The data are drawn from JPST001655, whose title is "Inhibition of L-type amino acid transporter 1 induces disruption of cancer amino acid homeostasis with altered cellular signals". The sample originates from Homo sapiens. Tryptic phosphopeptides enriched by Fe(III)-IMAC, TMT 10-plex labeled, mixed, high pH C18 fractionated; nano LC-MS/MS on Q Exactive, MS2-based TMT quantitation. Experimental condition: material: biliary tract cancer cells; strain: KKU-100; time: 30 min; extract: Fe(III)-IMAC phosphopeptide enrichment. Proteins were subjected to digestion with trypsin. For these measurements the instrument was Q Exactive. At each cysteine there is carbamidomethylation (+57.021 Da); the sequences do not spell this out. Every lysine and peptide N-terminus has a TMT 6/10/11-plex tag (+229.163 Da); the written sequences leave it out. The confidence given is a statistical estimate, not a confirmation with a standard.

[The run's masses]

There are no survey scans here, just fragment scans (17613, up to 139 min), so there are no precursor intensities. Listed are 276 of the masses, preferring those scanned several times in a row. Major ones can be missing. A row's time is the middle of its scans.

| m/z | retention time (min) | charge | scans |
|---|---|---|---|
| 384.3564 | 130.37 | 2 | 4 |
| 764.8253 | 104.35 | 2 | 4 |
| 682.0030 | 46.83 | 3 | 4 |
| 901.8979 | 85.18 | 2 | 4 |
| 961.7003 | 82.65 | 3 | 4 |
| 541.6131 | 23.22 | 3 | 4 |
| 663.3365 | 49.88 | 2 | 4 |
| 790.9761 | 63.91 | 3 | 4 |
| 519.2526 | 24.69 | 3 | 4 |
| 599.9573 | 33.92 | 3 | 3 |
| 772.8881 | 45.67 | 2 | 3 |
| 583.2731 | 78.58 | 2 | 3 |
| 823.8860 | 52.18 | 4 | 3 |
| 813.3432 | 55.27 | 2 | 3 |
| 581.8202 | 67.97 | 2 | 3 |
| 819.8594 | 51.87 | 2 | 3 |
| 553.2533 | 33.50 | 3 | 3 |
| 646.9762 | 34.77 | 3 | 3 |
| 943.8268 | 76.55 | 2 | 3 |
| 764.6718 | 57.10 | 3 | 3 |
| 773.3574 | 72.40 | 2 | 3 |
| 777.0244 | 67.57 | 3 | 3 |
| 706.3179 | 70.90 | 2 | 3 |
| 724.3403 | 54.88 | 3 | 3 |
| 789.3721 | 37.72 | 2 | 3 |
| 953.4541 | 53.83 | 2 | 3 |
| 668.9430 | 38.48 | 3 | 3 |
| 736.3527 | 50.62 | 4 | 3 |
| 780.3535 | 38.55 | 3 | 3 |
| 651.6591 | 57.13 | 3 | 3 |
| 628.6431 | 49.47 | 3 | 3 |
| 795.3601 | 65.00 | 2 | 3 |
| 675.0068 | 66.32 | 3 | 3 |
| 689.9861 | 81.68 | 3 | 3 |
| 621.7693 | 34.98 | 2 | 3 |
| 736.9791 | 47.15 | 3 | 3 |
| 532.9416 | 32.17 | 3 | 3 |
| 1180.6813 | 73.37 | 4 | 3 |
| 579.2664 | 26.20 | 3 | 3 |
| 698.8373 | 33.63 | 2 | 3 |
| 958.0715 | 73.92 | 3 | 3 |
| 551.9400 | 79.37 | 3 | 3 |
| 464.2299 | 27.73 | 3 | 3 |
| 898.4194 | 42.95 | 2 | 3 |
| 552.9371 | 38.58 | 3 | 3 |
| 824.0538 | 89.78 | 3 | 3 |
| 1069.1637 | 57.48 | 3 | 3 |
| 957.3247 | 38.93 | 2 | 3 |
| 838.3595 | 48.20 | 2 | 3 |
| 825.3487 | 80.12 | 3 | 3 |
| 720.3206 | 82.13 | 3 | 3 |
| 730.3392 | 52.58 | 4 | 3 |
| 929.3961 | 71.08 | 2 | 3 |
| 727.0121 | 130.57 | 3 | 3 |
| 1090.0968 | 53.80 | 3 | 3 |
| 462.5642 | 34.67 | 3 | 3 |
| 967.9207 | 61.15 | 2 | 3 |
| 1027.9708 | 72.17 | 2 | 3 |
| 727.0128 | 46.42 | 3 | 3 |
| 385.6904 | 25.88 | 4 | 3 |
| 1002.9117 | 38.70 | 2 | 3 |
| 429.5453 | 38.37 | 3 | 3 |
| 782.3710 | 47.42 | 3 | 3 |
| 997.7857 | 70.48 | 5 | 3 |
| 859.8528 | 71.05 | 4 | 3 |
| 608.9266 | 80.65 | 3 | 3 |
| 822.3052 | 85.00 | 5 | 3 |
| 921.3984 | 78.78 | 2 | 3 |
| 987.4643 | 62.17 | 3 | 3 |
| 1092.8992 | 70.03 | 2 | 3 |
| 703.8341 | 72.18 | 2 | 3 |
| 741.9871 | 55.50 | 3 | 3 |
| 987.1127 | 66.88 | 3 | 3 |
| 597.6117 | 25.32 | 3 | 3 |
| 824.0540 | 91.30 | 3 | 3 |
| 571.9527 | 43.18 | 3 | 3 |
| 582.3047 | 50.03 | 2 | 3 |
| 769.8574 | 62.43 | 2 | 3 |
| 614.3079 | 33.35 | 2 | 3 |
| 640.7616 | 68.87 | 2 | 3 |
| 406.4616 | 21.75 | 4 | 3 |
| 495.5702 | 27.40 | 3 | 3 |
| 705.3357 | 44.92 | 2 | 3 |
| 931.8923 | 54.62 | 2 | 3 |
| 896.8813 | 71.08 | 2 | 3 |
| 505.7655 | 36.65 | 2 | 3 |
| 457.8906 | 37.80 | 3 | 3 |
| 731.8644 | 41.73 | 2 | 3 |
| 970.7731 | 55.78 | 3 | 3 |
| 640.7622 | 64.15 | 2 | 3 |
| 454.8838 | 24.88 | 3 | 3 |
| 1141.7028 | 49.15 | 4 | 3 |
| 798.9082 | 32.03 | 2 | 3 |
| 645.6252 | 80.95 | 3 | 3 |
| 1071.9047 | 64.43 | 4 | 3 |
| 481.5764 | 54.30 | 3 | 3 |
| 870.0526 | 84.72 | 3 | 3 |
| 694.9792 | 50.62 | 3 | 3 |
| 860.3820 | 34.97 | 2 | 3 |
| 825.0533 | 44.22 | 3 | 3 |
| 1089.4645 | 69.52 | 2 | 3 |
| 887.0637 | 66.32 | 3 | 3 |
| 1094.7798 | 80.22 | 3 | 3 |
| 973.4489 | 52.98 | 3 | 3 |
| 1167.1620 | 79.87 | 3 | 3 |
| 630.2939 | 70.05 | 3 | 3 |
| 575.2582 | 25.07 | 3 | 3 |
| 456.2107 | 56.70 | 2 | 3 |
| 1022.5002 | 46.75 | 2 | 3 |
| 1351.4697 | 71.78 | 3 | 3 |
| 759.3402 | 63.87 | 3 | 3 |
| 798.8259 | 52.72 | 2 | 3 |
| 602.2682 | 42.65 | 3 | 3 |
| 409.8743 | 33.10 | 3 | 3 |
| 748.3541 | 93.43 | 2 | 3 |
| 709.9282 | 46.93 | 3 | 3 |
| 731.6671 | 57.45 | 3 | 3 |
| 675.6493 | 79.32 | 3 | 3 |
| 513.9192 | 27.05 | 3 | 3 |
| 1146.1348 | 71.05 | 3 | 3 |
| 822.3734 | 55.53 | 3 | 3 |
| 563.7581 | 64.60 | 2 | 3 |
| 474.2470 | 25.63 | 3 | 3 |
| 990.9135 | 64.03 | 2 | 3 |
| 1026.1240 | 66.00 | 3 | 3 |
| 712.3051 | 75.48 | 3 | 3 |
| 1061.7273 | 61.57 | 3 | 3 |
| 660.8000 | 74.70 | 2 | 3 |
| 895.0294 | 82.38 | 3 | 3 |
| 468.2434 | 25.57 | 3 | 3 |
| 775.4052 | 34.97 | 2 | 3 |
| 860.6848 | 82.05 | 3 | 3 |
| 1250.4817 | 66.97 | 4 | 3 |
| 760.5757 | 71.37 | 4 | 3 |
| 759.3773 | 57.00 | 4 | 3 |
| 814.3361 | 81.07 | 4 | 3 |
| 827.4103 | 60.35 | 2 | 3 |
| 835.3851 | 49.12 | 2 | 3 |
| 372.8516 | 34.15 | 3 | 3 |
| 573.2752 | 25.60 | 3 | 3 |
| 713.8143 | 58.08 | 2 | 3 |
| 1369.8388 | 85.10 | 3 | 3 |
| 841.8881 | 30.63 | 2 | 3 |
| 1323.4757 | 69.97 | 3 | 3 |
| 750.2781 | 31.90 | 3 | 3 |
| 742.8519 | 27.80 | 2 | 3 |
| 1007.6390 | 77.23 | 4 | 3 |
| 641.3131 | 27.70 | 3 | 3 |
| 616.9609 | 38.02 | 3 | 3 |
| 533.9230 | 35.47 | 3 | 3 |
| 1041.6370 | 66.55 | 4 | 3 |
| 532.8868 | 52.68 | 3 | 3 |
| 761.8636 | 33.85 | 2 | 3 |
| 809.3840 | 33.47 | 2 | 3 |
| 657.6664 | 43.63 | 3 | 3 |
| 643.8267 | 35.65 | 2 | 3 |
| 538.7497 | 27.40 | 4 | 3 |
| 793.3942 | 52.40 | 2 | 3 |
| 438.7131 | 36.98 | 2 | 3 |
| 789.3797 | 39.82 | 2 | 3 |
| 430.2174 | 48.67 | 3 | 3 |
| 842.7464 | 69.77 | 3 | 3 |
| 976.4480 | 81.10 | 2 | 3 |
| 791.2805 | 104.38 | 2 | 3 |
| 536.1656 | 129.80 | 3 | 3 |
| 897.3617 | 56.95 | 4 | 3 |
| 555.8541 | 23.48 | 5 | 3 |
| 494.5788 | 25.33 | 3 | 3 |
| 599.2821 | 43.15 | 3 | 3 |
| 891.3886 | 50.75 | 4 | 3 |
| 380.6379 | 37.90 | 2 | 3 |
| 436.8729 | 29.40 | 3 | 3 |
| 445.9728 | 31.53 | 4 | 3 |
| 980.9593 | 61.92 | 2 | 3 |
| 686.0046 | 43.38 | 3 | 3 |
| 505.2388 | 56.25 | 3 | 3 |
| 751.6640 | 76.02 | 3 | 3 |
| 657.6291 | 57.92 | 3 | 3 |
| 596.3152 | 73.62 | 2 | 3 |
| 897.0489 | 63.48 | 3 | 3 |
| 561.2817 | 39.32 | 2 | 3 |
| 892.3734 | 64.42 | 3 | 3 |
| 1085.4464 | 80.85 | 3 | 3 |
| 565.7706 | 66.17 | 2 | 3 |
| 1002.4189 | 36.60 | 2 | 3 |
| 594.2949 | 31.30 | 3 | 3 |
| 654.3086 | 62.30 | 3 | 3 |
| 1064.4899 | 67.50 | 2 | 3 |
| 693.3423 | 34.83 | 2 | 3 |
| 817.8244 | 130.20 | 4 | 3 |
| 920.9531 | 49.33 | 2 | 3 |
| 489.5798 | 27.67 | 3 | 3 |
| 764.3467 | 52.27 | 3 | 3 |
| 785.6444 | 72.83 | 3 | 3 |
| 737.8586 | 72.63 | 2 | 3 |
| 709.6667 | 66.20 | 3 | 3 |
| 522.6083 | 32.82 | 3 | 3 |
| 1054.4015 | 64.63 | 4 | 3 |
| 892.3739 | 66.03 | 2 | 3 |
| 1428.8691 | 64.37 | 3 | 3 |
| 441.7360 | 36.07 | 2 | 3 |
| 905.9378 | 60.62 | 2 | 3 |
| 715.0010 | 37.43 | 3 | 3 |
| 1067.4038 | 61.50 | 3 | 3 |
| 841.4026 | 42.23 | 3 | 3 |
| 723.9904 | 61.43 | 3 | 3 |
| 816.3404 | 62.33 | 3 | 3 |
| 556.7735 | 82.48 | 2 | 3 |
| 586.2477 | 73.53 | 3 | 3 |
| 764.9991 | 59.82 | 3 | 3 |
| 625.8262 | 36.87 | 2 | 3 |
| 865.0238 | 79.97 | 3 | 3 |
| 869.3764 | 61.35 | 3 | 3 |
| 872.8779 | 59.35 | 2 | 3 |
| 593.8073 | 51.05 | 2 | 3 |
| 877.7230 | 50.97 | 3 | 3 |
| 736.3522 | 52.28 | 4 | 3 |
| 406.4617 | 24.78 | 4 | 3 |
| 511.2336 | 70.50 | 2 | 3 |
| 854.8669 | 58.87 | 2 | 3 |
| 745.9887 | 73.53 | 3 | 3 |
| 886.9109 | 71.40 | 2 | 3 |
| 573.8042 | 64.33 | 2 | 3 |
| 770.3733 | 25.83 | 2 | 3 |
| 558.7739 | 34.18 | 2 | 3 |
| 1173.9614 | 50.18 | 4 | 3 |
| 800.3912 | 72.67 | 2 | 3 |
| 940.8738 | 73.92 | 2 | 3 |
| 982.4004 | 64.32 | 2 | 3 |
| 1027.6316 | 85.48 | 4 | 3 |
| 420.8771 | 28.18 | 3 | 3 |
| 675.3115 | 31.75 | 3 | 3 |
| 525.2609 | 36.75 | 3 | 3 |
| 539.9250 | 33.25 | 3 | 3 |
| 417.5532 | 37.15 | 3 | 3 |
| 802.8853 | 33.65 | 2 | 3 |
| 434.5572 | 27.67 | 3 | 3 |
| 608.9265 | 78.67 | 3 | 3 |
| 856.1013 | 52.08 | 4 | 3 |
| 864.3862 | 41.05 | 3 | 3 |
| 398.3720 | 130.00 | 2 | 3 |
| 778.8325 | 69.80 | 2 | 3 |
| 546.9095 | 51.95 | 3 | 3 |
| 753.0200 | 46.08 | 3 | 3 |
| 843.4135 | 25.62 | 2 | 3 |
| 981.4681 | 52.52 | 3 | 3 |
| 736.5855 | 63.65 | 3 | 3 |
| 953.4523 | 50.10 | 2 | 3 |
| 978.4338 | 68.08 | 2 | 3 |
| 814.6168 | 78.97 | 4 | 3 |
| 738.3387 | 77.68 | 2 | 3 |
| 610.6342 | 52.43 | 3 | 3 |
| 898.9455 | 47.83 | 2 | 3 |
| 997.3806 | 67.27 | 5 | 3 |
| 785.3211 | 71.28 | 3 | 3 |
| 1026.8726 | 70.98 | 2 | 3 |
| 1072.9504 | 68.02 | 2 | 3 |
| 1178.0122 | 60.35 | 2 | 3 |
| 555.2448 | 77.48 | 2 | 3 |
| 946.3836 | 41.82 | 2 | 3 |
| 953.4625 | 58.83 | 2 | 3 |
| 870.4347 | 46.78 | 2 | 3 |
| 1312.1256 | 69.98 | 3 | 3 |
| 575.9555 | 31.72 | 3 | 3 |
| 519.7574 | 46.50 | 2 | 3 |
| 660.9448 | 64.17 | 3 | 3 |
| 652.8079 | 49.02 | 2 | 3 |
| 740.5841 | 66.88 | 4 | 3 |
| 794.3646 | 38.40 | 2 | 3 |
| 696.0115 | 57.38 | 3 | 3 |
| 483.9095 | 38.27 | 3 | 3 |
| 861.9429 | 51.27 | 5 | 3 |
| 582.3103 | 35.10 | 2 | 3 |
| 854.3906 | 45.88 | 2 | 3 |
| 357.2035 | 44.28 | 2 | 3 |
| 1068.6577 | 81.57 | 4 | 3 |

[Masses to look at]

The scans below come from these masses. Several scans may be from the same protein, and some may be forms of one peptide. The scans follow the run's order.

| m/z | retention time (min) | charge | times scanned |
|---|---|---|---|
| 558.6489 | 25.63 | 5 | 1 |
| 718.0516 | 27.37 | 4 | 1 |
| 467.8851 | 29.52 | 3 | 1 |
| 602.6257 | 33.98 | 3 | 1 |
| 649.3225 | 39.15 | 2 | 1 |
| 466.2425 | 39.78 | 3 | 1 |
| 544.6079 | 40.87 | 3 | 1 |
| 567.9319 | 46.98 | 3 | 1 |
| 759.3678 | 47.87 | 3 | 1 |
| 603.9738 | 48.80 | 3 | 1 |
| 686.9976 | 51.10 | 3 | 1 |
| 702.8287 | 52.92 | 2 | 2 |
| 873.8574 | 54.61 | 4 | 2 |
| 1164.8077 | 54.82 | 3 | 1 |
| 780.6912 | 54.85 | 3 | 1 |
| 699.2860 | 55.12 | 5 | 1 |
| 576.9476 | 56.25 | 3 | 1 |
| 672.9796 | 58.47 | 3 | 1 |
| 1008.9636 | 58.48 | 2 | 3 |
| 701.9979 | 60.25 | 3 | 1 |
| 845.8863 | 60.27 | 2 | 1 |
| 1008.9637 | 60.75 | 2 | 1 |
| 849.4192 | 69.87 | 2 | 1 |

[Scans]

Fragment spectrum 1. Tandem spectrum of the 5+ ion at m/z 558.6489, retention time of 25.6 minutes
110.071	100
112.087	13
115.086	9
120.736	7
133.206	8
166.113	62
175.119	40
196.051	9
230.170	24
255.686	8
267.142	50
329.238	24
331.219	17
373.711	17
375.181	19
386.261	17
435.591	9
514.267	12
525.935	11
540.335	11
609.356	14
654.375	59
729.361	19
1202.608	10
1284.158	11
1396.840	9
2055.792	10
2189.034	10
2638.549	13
Assignment: VGPGNHGTEGSGGERHS(ph)DTDSDRR
Est. probability: 35%
Competing matches: VGPGNHGTEGS(ph)GGERHSDTDSDRR, 30%; VGPGNHGT(ph)EGSGGERHSDTDSDRR, 25%
Same sequence; the site is what is uncertain.
Protein: Translocation protein SEC62 (SEC62, Q99442)
Fragment assignments, assuming the first: {"175.119": "y1", "331.219": "y2", "166.113": "y2++", "267.142": "y4++", "375.181": "y6++", "329.238": "b1", "386.261": "b2", "540.335": "b4", "654.375": "b5", "110.071": "imm. H", "112.087": "imm. R-NH3", "230.170": "intact tag"}

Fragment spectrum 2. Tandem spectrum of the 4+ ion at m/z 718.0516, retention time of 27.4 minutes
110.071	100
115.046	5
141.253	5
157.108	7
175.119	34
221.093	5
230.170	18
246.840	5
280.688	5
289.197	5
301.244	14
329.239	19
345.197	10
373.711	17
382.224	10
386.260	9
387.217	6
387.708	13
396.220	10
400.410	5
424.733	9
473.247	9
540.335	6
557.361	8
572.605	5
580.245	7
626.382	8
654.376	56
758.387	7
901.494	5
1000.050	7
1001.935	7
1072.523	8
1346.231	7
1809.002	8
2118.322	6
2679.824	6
Assignment: VGPGNHGTEGSGGERHS(ph)DTDS(ph)DRR
Est. probability: 15%
Competing matches: VGPGNHGTEGS(ph)GGERHSDTDS(ph)DRR, 10%; VGPGNHGT(ph)EGSGGERHSDTDS(ph)DRR, 10%; VGPGNHGTEGSGGERHSDT(ph)DS(ph)DRR, 10%
Same sequence; the site is what is uncertain.
Protein: Translocation protein SEC62 (SEC62, Q99442), if the peptide is right
Fragment assignments, assuming the first: {"175.119": "y1", "329.239": "b1", "386.260": "b2", "540.335": "b4", "654.376": "b5", "396.220": "b6++", "424.733": "b7++", "157.108": "y1-H2O", "387.217": "b6-H2O++", "387.708": "b6-NH3++", "301.244": "a1", "626.382": "a5", "110.071": "imm. H", "230.170": "intact tag"}

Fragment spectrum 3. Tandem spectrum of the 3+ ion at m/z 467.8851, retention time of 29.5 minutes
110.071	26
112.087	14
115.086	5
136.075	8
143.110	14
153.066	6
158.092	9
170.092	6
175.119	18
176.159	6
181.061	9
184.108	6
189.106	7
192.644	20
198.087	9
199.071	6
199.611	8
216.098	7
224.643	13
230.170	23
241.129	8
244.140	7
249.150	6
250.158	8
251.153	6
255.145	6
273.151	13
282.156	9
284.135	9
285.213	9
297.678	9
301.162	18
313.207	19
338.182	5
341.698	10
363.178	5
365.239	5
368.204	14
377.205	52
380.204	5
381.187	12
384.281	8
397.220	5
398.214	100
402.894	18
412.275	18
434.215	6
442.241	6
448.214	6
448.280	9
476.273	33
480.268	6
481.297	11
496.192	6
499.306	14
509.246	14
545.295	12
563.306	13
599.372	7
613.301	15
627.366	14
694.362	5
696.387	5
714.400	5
Assignment: M(ox)VSQSQPGS(ph)R
Est. probability: 99%
Protein: CLIP-associating protein 2 (CLASP2, O75122)
Fragment assignments: {"175.119": "y1", "496.192": "y4", "377.205": "b1", "476.273": "b2", "563.306": "b3", "158.092": "y1-NH3", "244.140": "y2-H3PO4", "301.162": "y3-H3PO4", "398.214": "y4-H3PO4", "199.611": "y4-H3PO4++", "613.301": "y6-H3PO4", "412.275": "b2-CH4SO", "499.306": "b3-CH4SO", "545.295": "b3-H2O", "627.366": "b4-CH4SO", "714.400": "b5-CH4SO", "448.280": "a2", "112.087": "imm. R-NH3", "230.170": "intact tag"}

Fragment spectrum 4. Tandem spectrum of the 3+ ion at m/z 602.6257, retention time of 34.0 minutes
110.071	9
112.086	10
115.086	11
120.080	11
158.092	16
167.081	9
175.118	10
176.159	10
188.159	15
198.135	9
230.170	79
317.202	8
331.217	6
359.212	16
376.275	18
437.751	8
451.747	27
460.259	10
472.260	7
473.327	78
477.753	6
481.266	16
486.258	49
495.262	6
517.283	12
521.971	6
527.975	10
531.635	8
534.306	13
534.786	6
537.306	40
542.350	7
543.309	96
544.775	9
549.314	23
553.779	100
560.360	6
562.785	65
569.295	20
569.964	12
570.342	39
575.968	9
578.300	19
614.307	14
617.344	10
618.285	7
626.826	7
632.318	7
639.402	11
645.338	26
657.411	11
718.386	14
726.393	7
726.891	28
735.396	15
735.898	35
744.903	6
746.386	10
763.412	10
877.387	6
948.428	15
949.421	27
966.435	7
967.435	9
Assignment: ETGQTRS(ph)PS(ph)PK
Est. probability: 99%
Protein: Pre-mRNA-splicing factor CWC25 homolog (CWC25, Q9NXE8)
Fragment assignments: {"376.275": "y1", "473.327": "y2", "359.212": "b1", "460.259": "b2", "517.283": "b3", "645.338": "b4", "746.386": "b5", "451.747": "b6++", "542.350": "y3-H3PO4", "639.402": "y4-H3PO4", "486.258": "b7-H3PO4++", "534.786": "b8-H3PO4++", "618.285": "b9-H3PO4++", "331.217": "a1", "617.344": "a4", "718.386": "a5", "569.964": "precursor-H3PO4+++", "112.086": "imm. R-NH3", "230.170": "intact tag"}

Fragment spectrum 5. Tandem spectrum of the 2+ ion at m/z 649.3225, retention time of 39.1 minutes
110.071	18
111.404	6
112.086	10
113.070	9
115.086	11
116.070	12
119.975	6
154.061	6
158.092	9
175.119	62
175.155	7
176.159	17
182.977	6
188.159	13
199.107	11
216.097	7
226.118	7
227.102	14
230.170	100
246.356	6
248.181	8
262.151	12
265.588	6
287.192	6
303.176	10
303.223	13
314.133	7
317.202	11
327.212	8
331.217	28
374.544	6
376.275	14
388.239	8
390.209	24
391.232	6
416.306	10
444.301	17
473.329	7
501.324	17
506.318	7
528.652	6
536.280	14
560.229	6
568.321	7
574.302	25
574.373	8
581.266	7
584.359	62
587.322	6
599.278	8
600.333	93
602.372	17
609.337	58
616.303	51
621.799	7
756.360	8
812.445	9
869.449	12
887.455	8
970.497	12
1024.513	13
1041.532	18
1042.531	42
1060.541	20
Assignment: TIGT(ph)PESQR
Est. probability: 99%
Protein: mRNA-decapping enzyme 1A (DCP1A, Q9NPI6)
Fragment assignments: {"175.119": "y1", "303.176": "y2", "390.209": "y3", "616.303": "y5", "331.217": "b1", "444.301": "b2", "501.324": "b3", "158.092": "y1-NH3", "599.278": "y5-NH3", "756.360": "y7-H3PO4", "869.449": "y8-H3PO4", "584.359": "b4-H3PO4", "303.223": "a1", "416.306": "a2", "473.329": "a3", "600.333": "precursor-H3PO4++", "314.133": "internal PES", "112.086": "imm. R-NH3", "230.170": "intact tag"}

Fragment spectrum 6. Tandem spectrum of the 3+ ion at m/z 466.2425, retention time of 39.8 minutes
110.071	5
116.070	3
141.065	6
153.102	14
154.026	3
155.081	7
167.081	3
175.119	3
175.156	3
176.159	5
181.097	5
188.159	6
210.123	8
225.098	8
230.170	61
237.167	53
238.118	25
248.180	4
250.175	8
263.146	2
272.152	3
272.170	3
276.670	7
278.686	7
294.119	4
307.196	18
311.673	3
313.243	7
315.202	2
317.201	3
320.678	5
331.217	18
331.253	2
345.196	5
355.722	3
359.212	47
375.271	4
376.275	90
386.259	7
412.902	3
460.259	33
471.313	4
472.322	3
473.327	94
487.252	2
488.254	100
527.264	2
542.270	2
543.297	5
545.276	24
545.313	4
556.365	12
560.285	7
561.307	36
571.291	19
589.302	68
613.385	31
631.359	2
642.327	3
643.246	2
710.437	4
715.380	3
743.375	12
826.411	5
Assignment: EETPGT(ph)PK
Est. probability: 99%
Protein: Translocation protein SEC62 (SEC62, Q99442)
Fragment assignments: {"376.275": "y1", "473.327": "y2", "237.167": "y2++", "359.212": "b1", "488.254": "b2", "589.302": "b3", "743.375": "b5", "556.365": "y3-H3PO4", "278.686": "y3-H3PO4++", "613.385": "y4-H3PO4", "307.196": "y4-H3PO4++", "710.437": "y5-H3PO4", "355.722": "y5-H3PO4++", "571.291": "b3-H2O", "826.411": "b6-H3PO4", "331.217": "a1", "460.259": "a2", "561.307": "a3", "715.380": "a5", "155.081": "internal PG", "230.170": "intact tag"}

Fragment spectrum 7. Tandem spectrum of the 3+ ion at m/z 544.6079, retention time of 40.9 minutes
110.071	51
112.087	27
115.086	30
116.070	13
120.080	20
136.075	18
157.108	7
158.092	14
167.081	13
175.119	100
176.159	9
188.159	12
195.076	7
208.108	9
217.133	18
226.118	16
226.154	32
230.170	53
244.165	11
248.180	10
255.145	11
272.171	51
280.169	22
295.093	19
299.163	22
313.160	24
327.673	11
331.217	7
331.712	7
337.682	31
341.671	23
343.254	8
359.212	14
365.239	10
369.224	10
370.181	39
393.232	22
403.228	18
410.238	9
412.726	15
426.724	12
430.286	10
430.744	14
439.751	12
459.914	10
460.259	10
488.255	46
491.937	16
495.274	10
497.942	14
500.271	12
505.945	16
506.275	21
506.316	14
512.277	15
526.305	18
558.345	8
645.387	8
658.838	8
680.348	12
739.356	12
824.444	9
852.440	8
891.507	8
Assignment: YLRT(ph)DDRVER
Est. probability: 99%
Protein: Microsomal glutathione S-transferase 1 (MGST1, P10620)
Fragment assignments: {"175.119": "y1", "403.228": "y3", "280.169": "y4++", "337.682": "y5++", "393.232": "b1", "506.316": "b2", "331.712": "b3++", "157.108": "y1-H2O", "158.092": "y1-NH3", "645.387": "b3-NH3", "430.744": "b5-H3PO4++", "488.255": "b6-H3PO4++", "365.239": "a1", "112.087": "imm. R-NH3", "136.075": "imm. Y", "230.170": "intact tag"}

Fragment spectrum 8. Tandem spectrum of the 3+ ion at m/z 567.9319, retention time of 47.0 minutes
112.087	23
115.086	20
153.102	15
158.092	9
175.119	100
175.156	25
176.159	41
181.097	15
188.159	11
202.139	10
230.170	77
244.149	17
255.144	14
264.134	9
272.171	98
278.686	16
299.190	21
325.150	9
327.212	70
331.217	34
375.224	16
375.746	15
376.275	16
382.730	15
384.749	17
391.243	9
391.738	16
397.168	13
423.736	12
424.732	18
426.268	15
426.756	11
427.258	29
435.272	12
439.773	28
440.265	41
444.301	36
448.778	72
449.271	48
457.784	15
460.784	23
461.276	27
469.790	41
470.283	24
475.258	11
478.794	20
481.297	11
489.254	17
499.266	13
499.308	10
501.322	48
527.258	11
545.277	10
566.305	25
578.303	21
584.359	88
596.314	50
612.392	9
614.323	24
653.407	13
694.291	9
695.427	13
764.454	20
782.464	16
Assignment: TLGT(ph)PTQPGST(ph)PR
Est. probability: 75%
Competing matches: TLGT(ph)PTQPGS(ph)TPR, 20%; TLGTPT(ph)QPGST(ph)PR, 5%
Same sequence; the site is what is uncertain.
Protein: Nucleoporin NUP35 (NUP35, Q8NFH5)
Fragment assignments, assuming the first: {"175.119": "y1", "272.171": "y2", "694.291": "y6", "331.217": "b1", "444.301": "b2", "501.322": "b3", "158.092": "y1-NH3", "255.144": "y2-NH3", "499.266": "y5-H3PO4", "596.314": "y6-H3PO4", "584.359": "b4-H3PO4", "782.464": "b6-H3PO4", "112.087": "imm. R-NH3", "230.170": "intact tag"}

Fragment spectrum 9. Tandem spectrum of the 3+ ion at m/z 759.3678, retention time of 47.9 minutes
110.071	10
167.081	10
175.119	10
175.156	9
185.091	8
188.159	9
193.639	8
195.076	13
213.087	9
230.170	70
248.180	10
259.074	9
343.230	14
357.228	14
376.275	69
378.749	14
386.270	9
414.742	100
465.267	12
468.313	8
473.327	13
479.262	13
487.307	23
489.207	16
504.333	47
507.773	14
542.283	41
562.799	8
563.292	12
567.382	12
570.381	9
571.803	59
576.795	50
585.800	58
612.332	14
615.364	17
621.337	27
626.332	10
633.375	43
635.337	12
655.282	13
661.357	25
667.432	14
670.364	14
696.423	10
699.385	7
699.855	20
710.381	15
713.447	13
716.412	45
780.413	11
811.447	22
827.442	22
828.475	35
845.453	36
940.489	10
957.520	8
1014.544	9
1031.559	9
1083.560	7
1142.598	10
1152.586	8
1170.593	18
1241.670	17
Assignment: RVVEDEGS(ph)SVEM(ox)EQK
Est. probability: 90%
Competing matches: RVVEDEGSS(ph)VEM(ox)EQK, 5%
Same sequence; the site is what is uncertain.
Protein: Coiled-coil domain-containing protein 82 (CCDC82, Q8N4S0)
Fragment assignments, assuming the first: {"376.275": "y1", "504.333": "y2", "633.375": "y3", "780.413": "y4", "386.270": "b1", "193.639": "b1++", "713.447": "b4", "357.228": "b4++", "828.475": "b5", "414.742": "b5++", "957.520": "b6", "479.262": "b6++", "1014.544": "b7", "507.773": "b7++", "487.307": "y2-NH3", "615.364": "y3-H2O", "716.412": "y4-CH4SO", "845.453": "y5-CH4SO", "1031.559": "y7-CH4SO", "468.313": "b2-NH3", "567.382": "b3-NH3", "696.423": "b4-NH3", "811.447": "b5-NH3", "940.489": "b6-NH3", "1083.560": "b8-H3PO4", "542.283": "b8-H3PO4++", "1170.593": "b9-H3PO4", "585.800": "b9-H3PO4++", "635.337": "b10-H3PO4++", "699.855": "b11-H3PO4++", "230.170": "intact tag"}

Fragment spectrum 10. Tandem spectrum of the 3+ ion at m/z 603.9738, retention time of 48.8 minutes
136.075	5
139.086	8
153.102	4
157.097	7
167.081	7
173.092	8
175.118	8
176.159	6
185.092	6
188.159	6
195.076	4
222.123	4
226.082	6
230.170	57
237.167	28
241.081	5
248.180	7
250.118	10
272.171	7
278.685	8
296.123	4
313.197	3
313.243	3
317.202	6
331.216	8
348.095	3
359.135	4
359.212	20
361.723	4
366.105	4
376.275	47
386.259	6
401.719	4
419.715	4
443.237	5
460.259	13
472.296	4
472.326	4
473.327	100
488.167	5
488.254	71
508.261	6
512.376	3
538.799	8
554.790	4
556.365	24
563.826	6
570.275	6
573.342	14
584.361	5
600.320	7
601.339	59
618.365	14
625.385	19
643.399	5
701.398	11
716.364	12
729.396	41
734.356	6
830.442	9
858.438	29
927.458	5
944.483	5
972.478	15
Assignment: EELQENPST(ph)PK
Est. probability: 98%
Protein: Serine/threonine-protein kinase TAO2 (TAOK2, Q9UL54)
Fragment assignments: {"376.275": "y1", "473.327": "y2", "237.167": "y2++", "419.715": "y5++", "359.212": "b1", "488.254": "b2", "601.339": "b3", "729.396": "b4", "858.438": "b5", "972.478": "b6", "556.365": "y3-H3PO4", "278.685": "y3-H3PO4++", "643.399": "y4-H3PO4", "331.216": "a1", "460.259": "a2", "573.342": "a3", "701.398": "a4", "830.442": "a5", "944.483": "a6", "157.097": "internal PS-CO", "167.081": "internal PS-H2O", "185.092": "internal PS", "348.095": "internal PST(ph)-H2O", "366.105": "internal PST(ph)", "230.170": "intact tag"}

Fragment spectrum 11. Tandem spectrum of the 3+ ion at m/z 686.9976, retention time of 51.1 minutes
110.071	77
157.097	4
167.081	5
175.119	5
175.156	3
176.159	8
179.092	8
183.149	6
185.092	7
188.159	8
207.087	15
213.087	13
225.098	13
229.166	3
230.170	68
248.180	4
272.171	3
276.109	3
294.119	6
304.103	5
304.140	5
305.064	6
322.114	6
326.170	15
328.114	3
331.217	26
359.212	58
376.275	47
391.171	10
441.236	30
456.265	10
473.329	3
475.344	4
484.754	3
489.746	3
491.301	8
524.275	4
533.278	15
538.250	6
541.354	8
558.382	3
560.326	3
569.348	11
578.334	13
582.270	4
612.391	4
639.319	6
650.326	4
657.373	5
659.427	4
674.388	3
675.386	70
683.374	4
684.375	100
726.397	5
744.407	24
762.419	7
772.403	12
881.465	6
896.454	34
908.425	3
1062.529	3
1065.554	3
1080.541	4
Assignment: EPLDPDPSHS(ph)PSDK
Est. probability: 99%
Protein: Torsin-1A-interacting protein 2 (TOR1AIP2, Q8NFQ8)
Fragment assignments: {"376.275": "y1", "491.301": "y2", "578.334": "y3", "675.386": "y4", "582.270": "y8++", "359.212": "b1", "456.265": "b2", "569.348": "b3", "684.375": "b4", "896.454": "b6", "1080.541": "b8", "560.326": "y3-H2O", "657.373": "y4-H2O", "744.407": "y5-H3PO4", "881.465": "y6-H3PO4", "441.236": "y6-H3PO4++", "484.754": "y7-H3PO4++", "1065.554": "y8-H3PO4", "533.278": "y8-H3PO4++", "639.319": "y10-H3PO4++", "1062.529": "b8-H2O", "331.217": "a1", "541.354": "a3", "157.097": "internal PS-CO", "167.081": "internal PS-H2O", "185.092": "internal PS", "207.087": "internal SH-H2O", "213.087": "internal DP", "225.098": "internal SH", "305.064": "internal HS(ph)", "326.170": "internal PLD", "328.114": "internal DPD", "538.250": "internal PLDPD", "110.071": "imm. H", "230.170": "intact tag"}

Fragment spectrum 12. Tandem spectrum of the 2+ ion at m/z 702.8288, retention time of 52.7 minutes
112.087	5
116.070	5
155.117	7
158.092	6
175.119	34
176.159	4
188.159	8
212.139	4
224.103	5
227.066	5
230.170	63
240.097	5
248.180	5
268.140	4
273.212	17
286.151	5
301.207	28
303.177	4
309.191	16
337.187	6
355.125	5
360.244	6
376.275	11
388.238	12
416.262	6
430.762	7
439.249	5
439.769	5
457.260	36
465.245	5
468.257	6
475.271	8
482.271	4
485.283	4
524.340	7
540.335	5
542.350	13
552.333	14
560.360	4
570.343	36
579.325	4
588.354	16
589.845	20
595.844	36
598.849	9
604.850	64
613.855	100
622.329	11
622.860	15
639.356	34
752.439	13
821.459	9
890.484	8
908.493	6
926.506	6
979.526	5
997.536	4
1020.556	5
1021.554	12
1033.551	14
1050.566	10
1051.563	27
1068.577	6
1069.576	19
Assignment: ASS(ph)LPGS(ph)LQR
Est. probability: 95%
Protein: CLIP-associating protein 2 (CLASP2, O75122)
Fragment assignments: {"175.119": "y1", "303.177": "y2", "416.262": "y3", "301.207": "b1", "388.238": "b2", "158.092": "y1-NH3", "286.151": "y2-NH3", "485.283": "y4-H3PO4", "639.356": "y6-H3PO4", "752.439": "y7-H3PO4", "457.260": "b3-H3PO4", "570.343": "b4-H3PO4", "273.212": "a1", "360.244": "a2", "112.087": "imm. R-NH3", "230.170": "intact tag"}

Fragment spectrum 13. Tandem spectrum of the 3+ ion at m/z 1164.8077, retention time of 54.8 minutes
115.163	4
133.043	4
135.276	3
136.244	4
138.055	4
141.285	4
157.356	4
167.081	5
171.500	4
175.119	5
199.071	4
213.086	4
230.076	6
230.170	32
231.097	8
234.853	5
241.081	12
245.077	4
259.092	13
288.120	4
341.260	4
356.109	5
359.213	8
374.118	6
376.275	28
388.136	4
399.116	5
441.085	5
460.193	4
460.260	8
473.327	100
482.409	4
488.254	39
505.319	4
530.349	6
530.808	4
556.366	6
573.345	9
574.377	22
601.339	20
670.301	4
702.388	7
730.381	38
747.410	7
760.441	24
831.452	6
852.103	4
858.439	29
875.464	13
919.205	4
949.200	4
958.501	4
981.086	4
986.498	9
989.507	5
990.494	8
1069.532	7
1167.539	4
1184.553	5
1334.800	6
Assignment: EELEQQT(ph)DGDCEEDEEEENDGETPK
Est. probability: 99%
Protein: Translocation protein SEC62 (SEC62, Q99442)
Fragment assignments: {"376.275": "y1", "473.327": "y2", "574.377": "y3", "760.441": "y5", "875.464": "y6", "989.507": "y7", "359.213": "b1", "488.254": "b2", "601.339": "b3", "730.381": "b4", "858.439": "b5", "986.498": "b6", "556.366": "y3-H2O", "1069.532": "b7-H3PO4", "1184.553": "b8-H3PO4", "460.260": "a2", "573.345": "a3", "702.388": "a4", "958.501": "a6", "213.086": "internal ET-H2O", "230.076": "internal ND", "231.097": "internal ET", "241.081": "internal EE-H2O", "245.077": "internal ED", "259.092": "internal EE", "288.120": "internal GET", "356.109": "internal EED-H2O", "374.118": "internal EED", "388.136": "internal EEE", "133.043": "imm. C(cam)", "230.170": "intact tag"}

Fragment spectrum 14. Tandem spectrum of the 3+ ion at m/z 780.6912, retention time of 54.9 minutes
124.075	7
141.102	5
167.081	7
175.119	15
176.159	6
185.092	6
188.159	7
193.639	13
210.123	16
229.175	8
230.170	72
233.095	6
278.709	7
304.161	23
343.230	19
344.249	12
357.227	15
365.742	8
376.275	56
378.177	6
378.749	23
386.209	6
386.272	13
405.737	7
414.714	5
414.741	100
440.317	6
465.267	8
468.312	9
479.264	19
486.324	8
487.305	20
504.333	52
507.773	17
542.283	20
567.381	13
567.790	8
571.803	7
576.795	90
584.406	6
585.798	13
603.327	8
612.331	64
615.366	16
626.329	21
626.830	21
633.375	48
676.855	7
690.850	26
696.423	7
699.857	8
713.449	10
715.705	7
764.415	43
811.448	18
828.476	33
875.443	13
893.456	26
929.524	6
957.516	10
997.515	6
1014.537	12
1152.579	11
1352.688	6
Relative to scan 9, this peptide measures about 63.97 Da heavier. Recurring here: that scan's b5++, b6, b6++, b7, b7++, y1, y2 and y3.
Assignment: RVVEDEGS(ph)S(ph)VEMEQK
Est. probability: 99%
Protein: Coiled-coil domain-containing protein 82 (CCDC82, Q8N4S0)
Fragment assignments: {"376.275": "y1", "504.333": "y2", "633.375": "y3", "764.415": "y4", "893.456": "y5", "386.272": "b1", "193.639": "b1++", "584.406": "b3", "713.449": "b4", "357.227": "b4++", "828.476": "b5", "414.741": "b5++", "957.516": "b6", "479.264": "b6++", "1014.537": "b7", "507.773": "b7++", "486.324": "y2-H2O", "487.305": "y2-NH3", "615.366": "y3-H2O", "875.443": "y5-H2O", "468.312": "b2-NH3", "567.381": "b3-NH3", "696.423": "b4-NH3", "811.448": "b5-NH3", "405.737": "b5-H2O++", "997.515": "b7-NH3", "542.283": "b8-H3PO4++", "929.524": "a6", "230.170": "intact tag"}

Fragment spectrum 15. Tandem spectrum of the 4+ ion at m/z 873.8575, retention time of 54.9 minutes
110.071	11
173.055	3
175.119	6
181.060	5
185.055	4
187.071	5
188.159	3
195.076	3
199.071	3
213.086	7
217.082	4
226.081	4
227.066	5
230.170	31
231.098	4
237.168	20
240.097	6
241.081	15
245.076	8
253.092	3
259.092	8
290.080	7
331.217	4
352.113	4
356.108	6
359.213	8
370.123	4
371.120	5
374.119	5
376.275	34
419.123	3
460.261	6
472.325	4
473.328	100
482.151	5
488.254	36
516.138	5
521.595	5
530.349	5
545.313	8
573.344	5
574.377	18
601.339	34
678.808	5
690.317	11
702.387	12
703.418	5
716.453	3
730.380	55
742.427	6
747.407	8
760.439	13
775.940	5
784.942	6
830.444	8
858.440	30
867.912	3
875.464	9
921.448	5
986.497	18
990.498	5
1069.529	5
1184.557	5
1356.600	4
Same neutral mass as scan 13, at another charge and at about the same time. Shared peaks include that scan's b4, b5, b6, y1, y2, y3, y5 and y6.
Assignment: EELEQQT(ph)DGDCEEDEEEENDGETPK
Est. probability: 99%
Protein: Translocation protein SEC62 (SEC62, Q99442)
Fragment assignments: {"376.275": "y1", "473.328": "y2", "237.168": "y2++", "574.377": "y3", "703.418": "y4", "760.439": "y5", "875.464": "y6", "359.213": "b1", "488.254": "b2", "601.339": "b3", "730.380": "b4", "858.440": "b5", "986.497": "b6", "742.427": "y5-H2O", "1069.529": "b7-H3PO4", "1184.557": "b8-H3PO4", "1356.600": "b10-H3PO4", "331.217": "a1", "460.261": "a2", "573.344": "a3", "702.387": "a4", "830.444": "a5", "173.055": "internal DG", "187.071": "internal GE", "213.086": "internal ET-H2O", "217.082": "internal ED-CO", "227.066": "internal ED-H2O", "231.098": "internal ET", "241.081": "internal EE-H2O", "245.076": "internal ED", "259.092": "internal EE", "290.080": "internal CE", "356.108": "internal EED-H2O", "374.119": "internal EED", "419.123": "internal CEE", "230.170": "intact tag"}

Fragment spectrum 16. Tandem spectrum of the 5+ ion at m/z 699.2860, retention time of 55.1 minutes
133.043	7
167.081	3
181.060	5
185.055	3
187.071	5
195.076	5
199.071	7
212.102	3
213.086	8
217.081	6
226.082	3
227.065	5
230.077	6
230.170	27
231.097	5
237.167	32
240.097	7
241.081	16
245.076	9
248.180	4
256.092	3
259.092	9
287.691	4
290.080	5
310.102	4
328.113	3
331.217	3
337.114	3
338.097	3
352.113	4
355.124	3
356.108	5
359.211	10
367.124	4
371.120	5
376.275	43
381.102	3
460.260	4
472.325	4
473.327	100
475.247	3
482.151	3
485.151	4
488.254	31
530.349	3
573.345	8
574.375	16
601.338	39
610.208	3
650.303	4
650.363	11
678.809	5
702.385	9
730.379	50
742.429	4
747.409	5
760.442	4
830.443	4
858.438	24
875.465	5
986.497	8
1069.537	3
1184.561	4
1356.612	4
The same neutral mass as scan 15, at another charge and at about the same time. The peaks in common include that scan's b5, b6, y1, y2, y2++, y3, y5 and y6.
Assignment: EELEQQT(ph)DGDCEEDEEEENDGETPK
Est. probability: 99%
Protein: Translocation protein SEC62 (SEC62, Q99442)
Fragment assignments: {"376.275": "y1", "473.327": "y2", "237.167": "y2++", "574.375": "y3", "287.691": "y3++", "760.442": "y5", "875.465": "y6", "359.211": "b1", "488.254": "b2", "601.338": "b3", "730.379": "b4", "858.438": "b5", "986.497": "b6", "742.429": "y5-H2O", "1069.537": "b7-H3PO4", "1184.561": "b8-H3PO4", "1356.612": "b10-H3PO4", "331.217": "a1", "460.260": "a2", "573.345": "a3", "702.385": "a4", "830.443": "a5", "187.071": "internal GE", "213.086": "internal ET-H2O", "217.081": "internal ED-CO", "227.065": "internal ED-H2O", "230.077": "internal ND", "231.097": "internal ET", "241.081": "internal EE-H2O", "245.076": "internal ED", "259.092": "internal EE", "290.080": "internal CE", "133.043": "imm. C(cam)", "230.170": "intact tag"}

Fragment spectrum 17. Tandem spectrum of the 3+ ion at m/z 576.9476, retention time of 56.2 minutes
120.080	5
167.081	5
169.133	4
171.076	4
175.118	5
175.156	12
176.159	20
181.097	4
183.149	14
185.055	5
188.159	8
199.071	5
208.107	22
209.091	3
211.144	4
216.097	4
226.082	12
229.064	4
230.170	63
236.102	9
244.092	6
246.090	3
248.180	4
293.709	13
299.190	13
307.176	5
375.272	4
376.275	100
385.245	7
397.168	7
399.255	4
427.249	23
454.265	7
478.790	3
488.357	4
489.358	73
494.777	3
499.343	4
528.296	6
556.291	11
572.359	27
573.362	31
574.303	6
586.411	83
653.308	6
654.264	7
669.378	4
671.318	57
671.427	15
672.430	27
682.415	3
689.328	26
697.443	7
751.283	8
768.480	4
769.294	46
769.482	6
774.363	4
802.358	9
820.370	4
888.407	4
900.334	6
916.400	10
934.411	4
Assignment: S(ph)QEDMNEPLK
Est. probability: 99%
Protein: CLIP-associating protein 2 (CLASP2, O75122)
Fragment assignments: {"376.275": "y1", "489.358": "y2", "586.411": "y3", "293.709": "y3++", "397.168": "b1", "654.264": "b3", "769.294": "b4", "900.334": "b5", "697.443": "y4-H2O", "427.249": "b2-H3PO4", "556.291": "b3-H3PO4", "671.318": "b4-H3PO4", "751.283": "b4-H2O", "802.358": "b5-H3PO4", "916.400": "b6-H3PO4", "183.149": "internal PL-CO", "211.144": "internal PL", "216.097": "internal NE-CO", "226.082": "internal NE-H2O", "244.092": "internal NE", "246.090": "internal MN", "230.170": "intact tag"}

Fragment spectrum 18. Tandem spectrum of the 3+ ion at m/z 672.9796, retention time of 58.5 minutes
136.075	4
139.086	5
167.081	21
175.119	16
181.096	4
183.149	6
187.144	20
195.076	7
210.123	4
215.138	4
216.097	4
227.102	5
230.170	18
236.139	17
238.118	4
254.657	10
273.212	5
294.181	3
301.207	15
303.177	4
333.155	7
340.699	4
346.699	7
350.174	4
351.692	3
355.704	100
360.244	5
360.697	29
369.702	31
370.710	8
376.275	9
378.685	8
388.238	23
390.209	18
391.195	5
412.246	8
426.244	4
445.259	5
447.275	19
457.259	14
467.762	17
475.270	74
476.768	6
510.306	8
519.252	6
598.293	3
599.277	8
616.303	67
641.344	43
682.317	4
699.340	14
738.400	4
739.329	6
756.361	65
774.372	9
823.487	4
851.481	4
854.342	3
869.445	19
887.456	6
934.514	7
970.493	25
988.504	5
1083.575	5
Compared with scan 5, this peptide measures about 719.29 Da heavier. Recurring here: scan 5's y1, y2, y3 and y5.
Assignment: ASSPS(ph)PLTIGT(ph)PESQR
Est. probability: 98%
Protein: mRNA-decapping enzyme 1A (DCP1A, Q9NPI6)
Fragment assignments: {"175.119": "y1", "303.177": "y2", "390.209": "y3", "519.252": "y4", "616.303": "y5", "854.342": "y7", "301.207": "b1", "388.238": "b2", "475.270": "b3", "598.293": "y5-H2O", "599.277": "y5-NH3", "699.340": "y6-H3PO4", "350.174": "y6-H3PO4++", "756.361": "y7-H3PO4", "378.685": "y7-H3PO4++", "869.445": "y8-H3PO4", "970.493": "y9-H3PO4", "1083.575": "y10-H3PO4", "457.259": "b3-H2O", "641.344": "b5-H3PO4", "738.400": "b6-H3PO4", "851.481": "b7-H3PO4", "273.212": "a1", "360.244": "a2", "447.275": "a3", "187.144": "internal LT-CO", "215.138": "internal LT", "216.097": "internal SQ", "227.102": "internal PE", "230.170": "intact tag"}

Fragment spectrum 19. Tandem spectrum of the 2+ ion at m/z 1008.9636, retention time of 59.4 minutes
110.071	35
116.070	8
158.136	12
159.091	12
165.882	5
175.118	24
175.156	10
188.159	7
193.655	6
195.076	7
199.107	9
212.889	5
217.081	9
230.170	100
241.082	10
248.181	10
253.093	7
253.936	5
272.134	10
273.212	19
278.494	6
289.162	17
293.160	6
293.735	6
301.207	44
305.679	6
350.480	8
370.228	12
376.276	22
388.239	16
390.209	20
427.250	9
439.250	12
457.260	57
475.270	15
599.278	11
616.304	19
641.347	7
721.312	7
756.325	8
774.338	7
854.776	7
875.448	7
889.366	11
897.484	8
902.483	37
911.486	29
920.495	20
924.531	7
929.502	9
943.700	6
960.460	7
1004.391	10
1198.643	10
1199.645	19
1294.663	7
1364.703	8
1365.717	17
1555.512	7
Same neutral mass as scan 18, in a different charge state. A modification may sit on another residue here, which would move the fragments between the two sites. Recurring here: that scan's b1, b2, y1, y3 and y5.
Assignment: ASS(ph)PS(ph)PLTIGTPESQR
Est. probability: 65%
Competing matches: ASS(ph)PSPLTIGT(ph)PESQR, 10%; ASSPS(ph)PLTIGT(ph)PESQR, 5%
Same sequence; the site is what is uncertain.
Protein: mRNA-decapping enzyme 1A (DCP1A, Q9NPI6), if the peptide is right
Fragment assignments, assuming the first: {"175.118": "y1", "390.209": "y3", "616.304": "y5", "1198.643": "y11", "301.207": "b1", "388.239": "b2", "599.278": "y5-NH3", "370.228": "b2-H2O", "457.260": "b3-H3PO4", "721.312": "b5-H3PO4", "273.212": "a1", "230.170": "intact tag"}

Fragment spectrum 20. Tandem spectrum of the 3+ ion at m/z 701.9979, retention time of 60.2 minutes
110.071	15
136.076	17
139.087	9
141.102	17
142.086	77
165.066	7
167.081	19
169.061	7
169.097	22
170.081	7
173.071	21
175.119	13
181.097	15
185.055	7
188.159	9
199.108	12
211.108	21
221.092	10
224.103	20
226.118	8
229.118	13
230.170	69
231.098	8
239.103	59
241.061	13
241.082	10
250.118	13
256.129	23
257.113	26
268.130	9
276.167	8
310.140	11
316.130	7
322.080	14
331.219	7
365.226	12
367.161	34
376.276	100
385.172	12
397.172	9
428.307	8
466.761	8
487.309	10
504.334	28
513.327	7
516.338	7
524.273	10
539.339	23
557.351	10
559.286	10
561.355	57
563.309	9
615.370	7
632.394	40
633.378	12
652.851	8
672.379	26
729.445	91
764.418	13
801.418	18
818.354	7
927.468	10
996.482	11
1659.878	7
Against scan 14, the neutral mass is about 236.08 Da lighter. The peaks in common include that scan's y1, y2, y3 and y4.
Assignment: VVEDEGS(ph)SVEMEQK
Est. probability: 60%
Competing matches: VVEDEGSS(ph)VEMEQK, 30%
Same sequence; the site is what is uncertain.
Protein: Coiled-coil domain-containing protein 82 (CCDC82, Q8N4S0)
Fragment assignments, assuming the first: {"376.276": "y1", "504.334": "y2", "633.378": "y3", "764.418": "y4", "428.307": "b2", "557.351": "b3", "672.379": "b4", "801.418": "b5", "487.309": "y2-NH3", "615.370": "y3-H2O", "539.339": "b3-H2O", "927.468": "b7-H3PO4", "230.170": "intact tag"}

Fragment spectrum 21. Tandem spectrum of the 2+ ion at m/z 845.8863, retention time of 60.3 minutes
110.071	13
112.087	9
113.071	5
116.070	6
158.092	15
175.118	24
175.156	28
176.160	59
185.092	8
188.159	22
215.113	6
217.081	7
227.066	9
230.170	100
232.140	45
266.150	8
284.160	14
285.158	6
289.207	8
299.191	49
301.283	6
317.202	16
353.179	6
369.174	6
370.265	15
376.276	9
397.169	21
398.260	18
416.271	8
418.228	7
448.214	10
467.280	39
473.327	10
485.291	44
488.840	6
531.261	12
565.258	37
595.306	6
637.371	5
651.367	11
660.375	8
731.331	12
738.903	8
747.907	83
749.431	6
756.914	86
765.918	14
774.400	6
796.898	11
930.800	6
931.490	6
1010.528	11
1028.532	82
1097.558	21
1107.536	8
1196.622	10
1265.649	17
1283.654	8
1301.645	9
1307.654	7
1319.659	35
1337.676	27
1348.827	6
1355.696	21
Assignment: S(ph)VS(ph)PSPSVLSEGR
Est. probability: 95%
Protein: Calcium-dependent secretion activator 2 (CADPS2, Q86UW7)
Fragment assignments: {"175.118": "y1", "232.140": "y2", "448.214": "y4", "931.490": "y9", "1028.532": "y10", "397.169": "b1", "158.092": "y1-NH3", "215.113": "y2-NH3", "1010.528": "y10-H2O", "1097.558": "y11-H3PO4", "1196.622": "y12-H3PO4", "398.260": "b2-H3PO4", "565.258": "b3-H3PO4", "369.174": "a1", "796.898": "precursor-H3PO4++", "266.150": "internal PSV-H2O", "284.160": "internal PSV", "112.087": "imm. R-NH3", "230.170": "intact tag"}

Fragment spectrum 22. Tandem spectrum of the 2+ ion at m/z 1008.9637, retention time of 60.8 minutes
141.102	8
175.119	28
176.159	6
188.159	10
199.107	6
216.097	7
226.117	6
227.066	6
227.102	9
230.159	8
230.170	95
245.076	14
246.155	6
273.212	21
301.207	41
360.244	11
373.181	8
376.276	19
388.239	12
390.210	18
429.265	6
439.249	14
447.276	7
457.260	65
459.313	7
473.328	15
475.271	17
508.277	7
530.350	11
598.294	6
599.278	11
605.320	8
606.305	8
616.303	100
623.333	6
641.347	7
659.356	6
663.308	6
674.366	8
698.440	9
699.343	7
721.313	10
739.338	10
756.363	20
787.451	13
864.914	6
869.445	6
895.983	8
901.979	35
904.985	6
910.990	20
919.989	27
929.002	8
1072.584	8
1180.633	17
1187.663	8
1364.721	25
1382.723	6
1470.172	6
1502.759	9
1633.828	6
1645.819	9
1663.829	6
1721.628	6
Same neutral mass as scan 18, at another charge, but 2 min later. A modification may sit on another residue here, which would move the fragments between the two sites. Recurring here: that scan's b1, b2, y1, y3 and y5.
Assignment: ASS(ph)PSPLTIGT(ph)PESQR
Est. probability: 65%
Competing matches: ASSPS(ph)PLTIGT(ph)PESQR, 35%
Same sequence; the site is what is uncertain.
Protein: mRNA-decapping enzyme 1A (DCP1A, Q9NPI6)
Fragment assignments, assuming the first: {"175.119": "y1", "390.210": "y3", "616.303": "y5", "301.207": "b1", "388.239": "b2", "373.181": "y3-NH3", "598.294": "y5-H2O", "599.278": "y5-NH3", "699.343": "y6-H3PO4", "756.363": "y7-H3PO4", "869.445": "y8-H3PO4", "1180.633": "y11-H3PO4", "1364.721": "y13-H3PO4", "457.260": "b3-H3PO4", "641.347": "b5-H3PO4", "721.313": "b5-H2O", "273.212": "a1", "360.244": "a2", "199.107": "internal PE-CO", "216.097": "internal SQ", "227.102": "internal PE", "663.308": "internal PLTIGT(ph)", "230.170": "intact tag"}

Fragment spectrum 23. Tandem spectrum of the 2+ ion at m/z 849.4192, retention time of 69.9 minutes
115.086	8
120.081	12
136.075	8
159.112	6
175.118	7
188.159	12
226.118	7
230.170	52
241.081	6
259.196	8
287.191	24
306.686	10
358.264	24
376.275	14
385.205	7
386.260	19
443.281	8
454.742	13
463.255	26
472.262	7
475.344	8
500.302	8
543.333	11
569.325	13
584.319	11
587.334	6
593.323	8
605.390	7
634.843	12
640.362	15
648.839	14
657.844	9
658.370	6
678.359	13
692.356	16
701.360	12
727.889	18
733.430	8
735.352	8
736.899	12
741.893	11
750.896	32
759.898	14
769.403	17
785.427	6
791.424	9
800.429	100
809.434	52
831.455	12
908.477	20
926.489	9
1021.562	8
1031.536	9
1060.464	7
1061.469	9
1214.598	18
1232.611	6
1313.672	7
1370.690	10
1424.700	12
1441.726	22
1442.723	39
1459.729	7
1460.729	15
Assignment: GVGGSAERLEES(ph)VV
Est. probability: 70%
Competing matches: GVGGS(ph)AERLEESVV, 25%
Same sequence; the site is what is uncertain.
Protein: Leucine-rich repeat and fibronectin type-III domain-containing protein 4 (LRFN4, Q6PJG9)
Fragment assignments, assuming the first: {"287.191": "b1", "386.260": "b2", "443.281": "b3", "500.302": "b4", "587.334": "b5", "658.370": "b6", "472.262": "b8++", "593.323": "b10++", "657.844": "b11++", "1214.598": "y12-H3PO4", "1313.672": "y13-H3PO4", "569.325": "b5-H2O", "640.362": "b6-H2O", "769.403": "b7-H2O", "926.489": "b8-NH3", "463.255": "b8-H2O++", "584.319": "b10-H2O++", "648.839": "b11-H2O++", "692.356": "b12-H3PO4++", "741.893": "b13-H3PO4++", "259.196": "a1", "358.264": "a2", "800.429": "precursor-H3PO4++", "230.170": "intact tag"}

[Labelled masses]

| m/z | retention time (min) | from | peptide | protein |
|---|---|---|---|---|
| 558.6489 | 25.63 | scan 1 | VGPGNHGTEGSGGERHS(ph)DTDSDRR (site uncertain) | SEC62 |
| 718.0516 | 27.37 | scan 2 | VGPGNHGTEGSGGERHS(ph)DTDS(ph)DRR (only a guess) | SEC62, if the peptide is right |
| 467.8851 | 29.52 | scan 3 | M(ox)VSQSQPGS(ph)R | CLASP2 |
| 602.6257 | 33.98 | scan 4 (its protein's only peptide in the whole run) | ETGQTRS(ph)PS(ph)PK | CWC25 (rests on one peptide) |
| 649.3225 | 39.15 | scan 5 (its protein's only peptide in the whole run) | TIGT(ph)PESQR | DCP1A (rests on one peptide) |
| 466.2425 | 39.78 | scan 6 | EETPGT(ph)PK | SEC62 |
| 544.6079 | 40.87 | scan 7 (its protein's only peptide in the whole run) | YLRT(ph)DDRVER | MGST1 (rests on one peptide) |
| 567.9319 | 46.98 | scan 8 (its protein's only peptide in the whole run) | TLGT(ph)PTQPGST(ph)PR (site uncertain) | NUP35 (rests on one peptide) |
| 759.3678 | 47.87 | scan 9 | RVVEDEGS(ph)SVEM(ox)EQK (site uncertain) | CCDC82 |
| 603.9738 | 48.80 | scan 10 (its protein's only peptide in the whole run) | EELQENPST(ph)PK | TAOK2 (rests on one peptide) |
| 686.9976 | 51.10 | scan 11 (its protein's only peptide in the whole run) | EPLDPDPSHS(ph)PSDK | TOR1AIP2 (rests on one peptide) |
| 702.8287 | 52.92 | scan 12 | ASS(ph)LPGS(ph)LQR | CLASP2 |
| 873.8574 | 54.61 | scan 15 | EELEQQT(ph)DGDCEEDEEEENDGETPK | SEC62 |
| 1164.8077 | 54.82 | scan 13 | EELEQQT(ph)DGDCEEDEEEENDGETPK | SEC62 |
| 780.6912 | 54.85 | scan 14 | RVVEDEGS(ph)S(ph)VEMEQK | CCDC82 |
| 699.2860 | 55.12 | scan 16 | EELEQQT(ph)DGDCEEDEEEENDGETPK | SEC62 |
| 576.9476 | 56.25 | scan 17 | S(ph)QEDMNEPLK | CLASP2 |
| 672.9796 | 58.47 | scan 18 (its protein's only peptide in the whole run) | ASSPS(ph)PLTIGT(ph)PESQR | DCP1A (rests on one peptide) |
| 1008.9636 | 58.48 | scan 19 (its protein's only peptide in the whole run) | ASS(ph)PS(ph)PLTIGTPESQR (uncertain) | DCP1A, if the peptide is right (rests on one peptide) |
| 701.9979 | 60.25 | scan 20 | VVEDEGS(ph)SVEMEQK (site uncertain) | CCDC82 |
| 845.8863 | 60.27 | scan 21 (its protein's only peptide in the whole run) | S(ph)VS(ph)PSPSVLSEGR | CADPS2 (rests on one peptide) |
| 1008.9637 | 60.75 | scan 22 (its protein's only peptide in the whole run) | ASS(ph)PSPLTIGT(ph)PESQR (site uncertain) | DCP1A (rests on one peptide) |
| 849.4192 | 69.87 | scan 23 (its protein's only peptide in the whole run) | GVGGSAERLEES(ph)VV (site uncertain) | LRFN4 (rests on one peptide) |

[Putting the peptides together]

- Scans 1, 6, 13, 15 and 16: 3 peptides of Translocation protein SEC62 (SEC62, Q99442). These scans cover residues 153-160, 325-348 and 369-393 of its 399 residues. Scan 2 may belong here too.
- Scans 3, 12 and 17: 3 peptides of CLIP-associating protein 2 (CLASP2, O75122). These scans cover residues 358-367, 451-460 and 955-964 of its 1294 residues.
- Scans 5, 18 and 22: 2 peptides of mRNA-decapping enzyme 1A (DCP1A, Q9NPI6). These scans cover residues 521-536 of its 582 residues. Scan 19 may belong here too.
- Scans 9, 14 and 20: 2 peptides of Coiled-coil domain-containing protein 82 (CCDC82, Q8N4S0). These scans cover residues 212-226 of its 544 residues.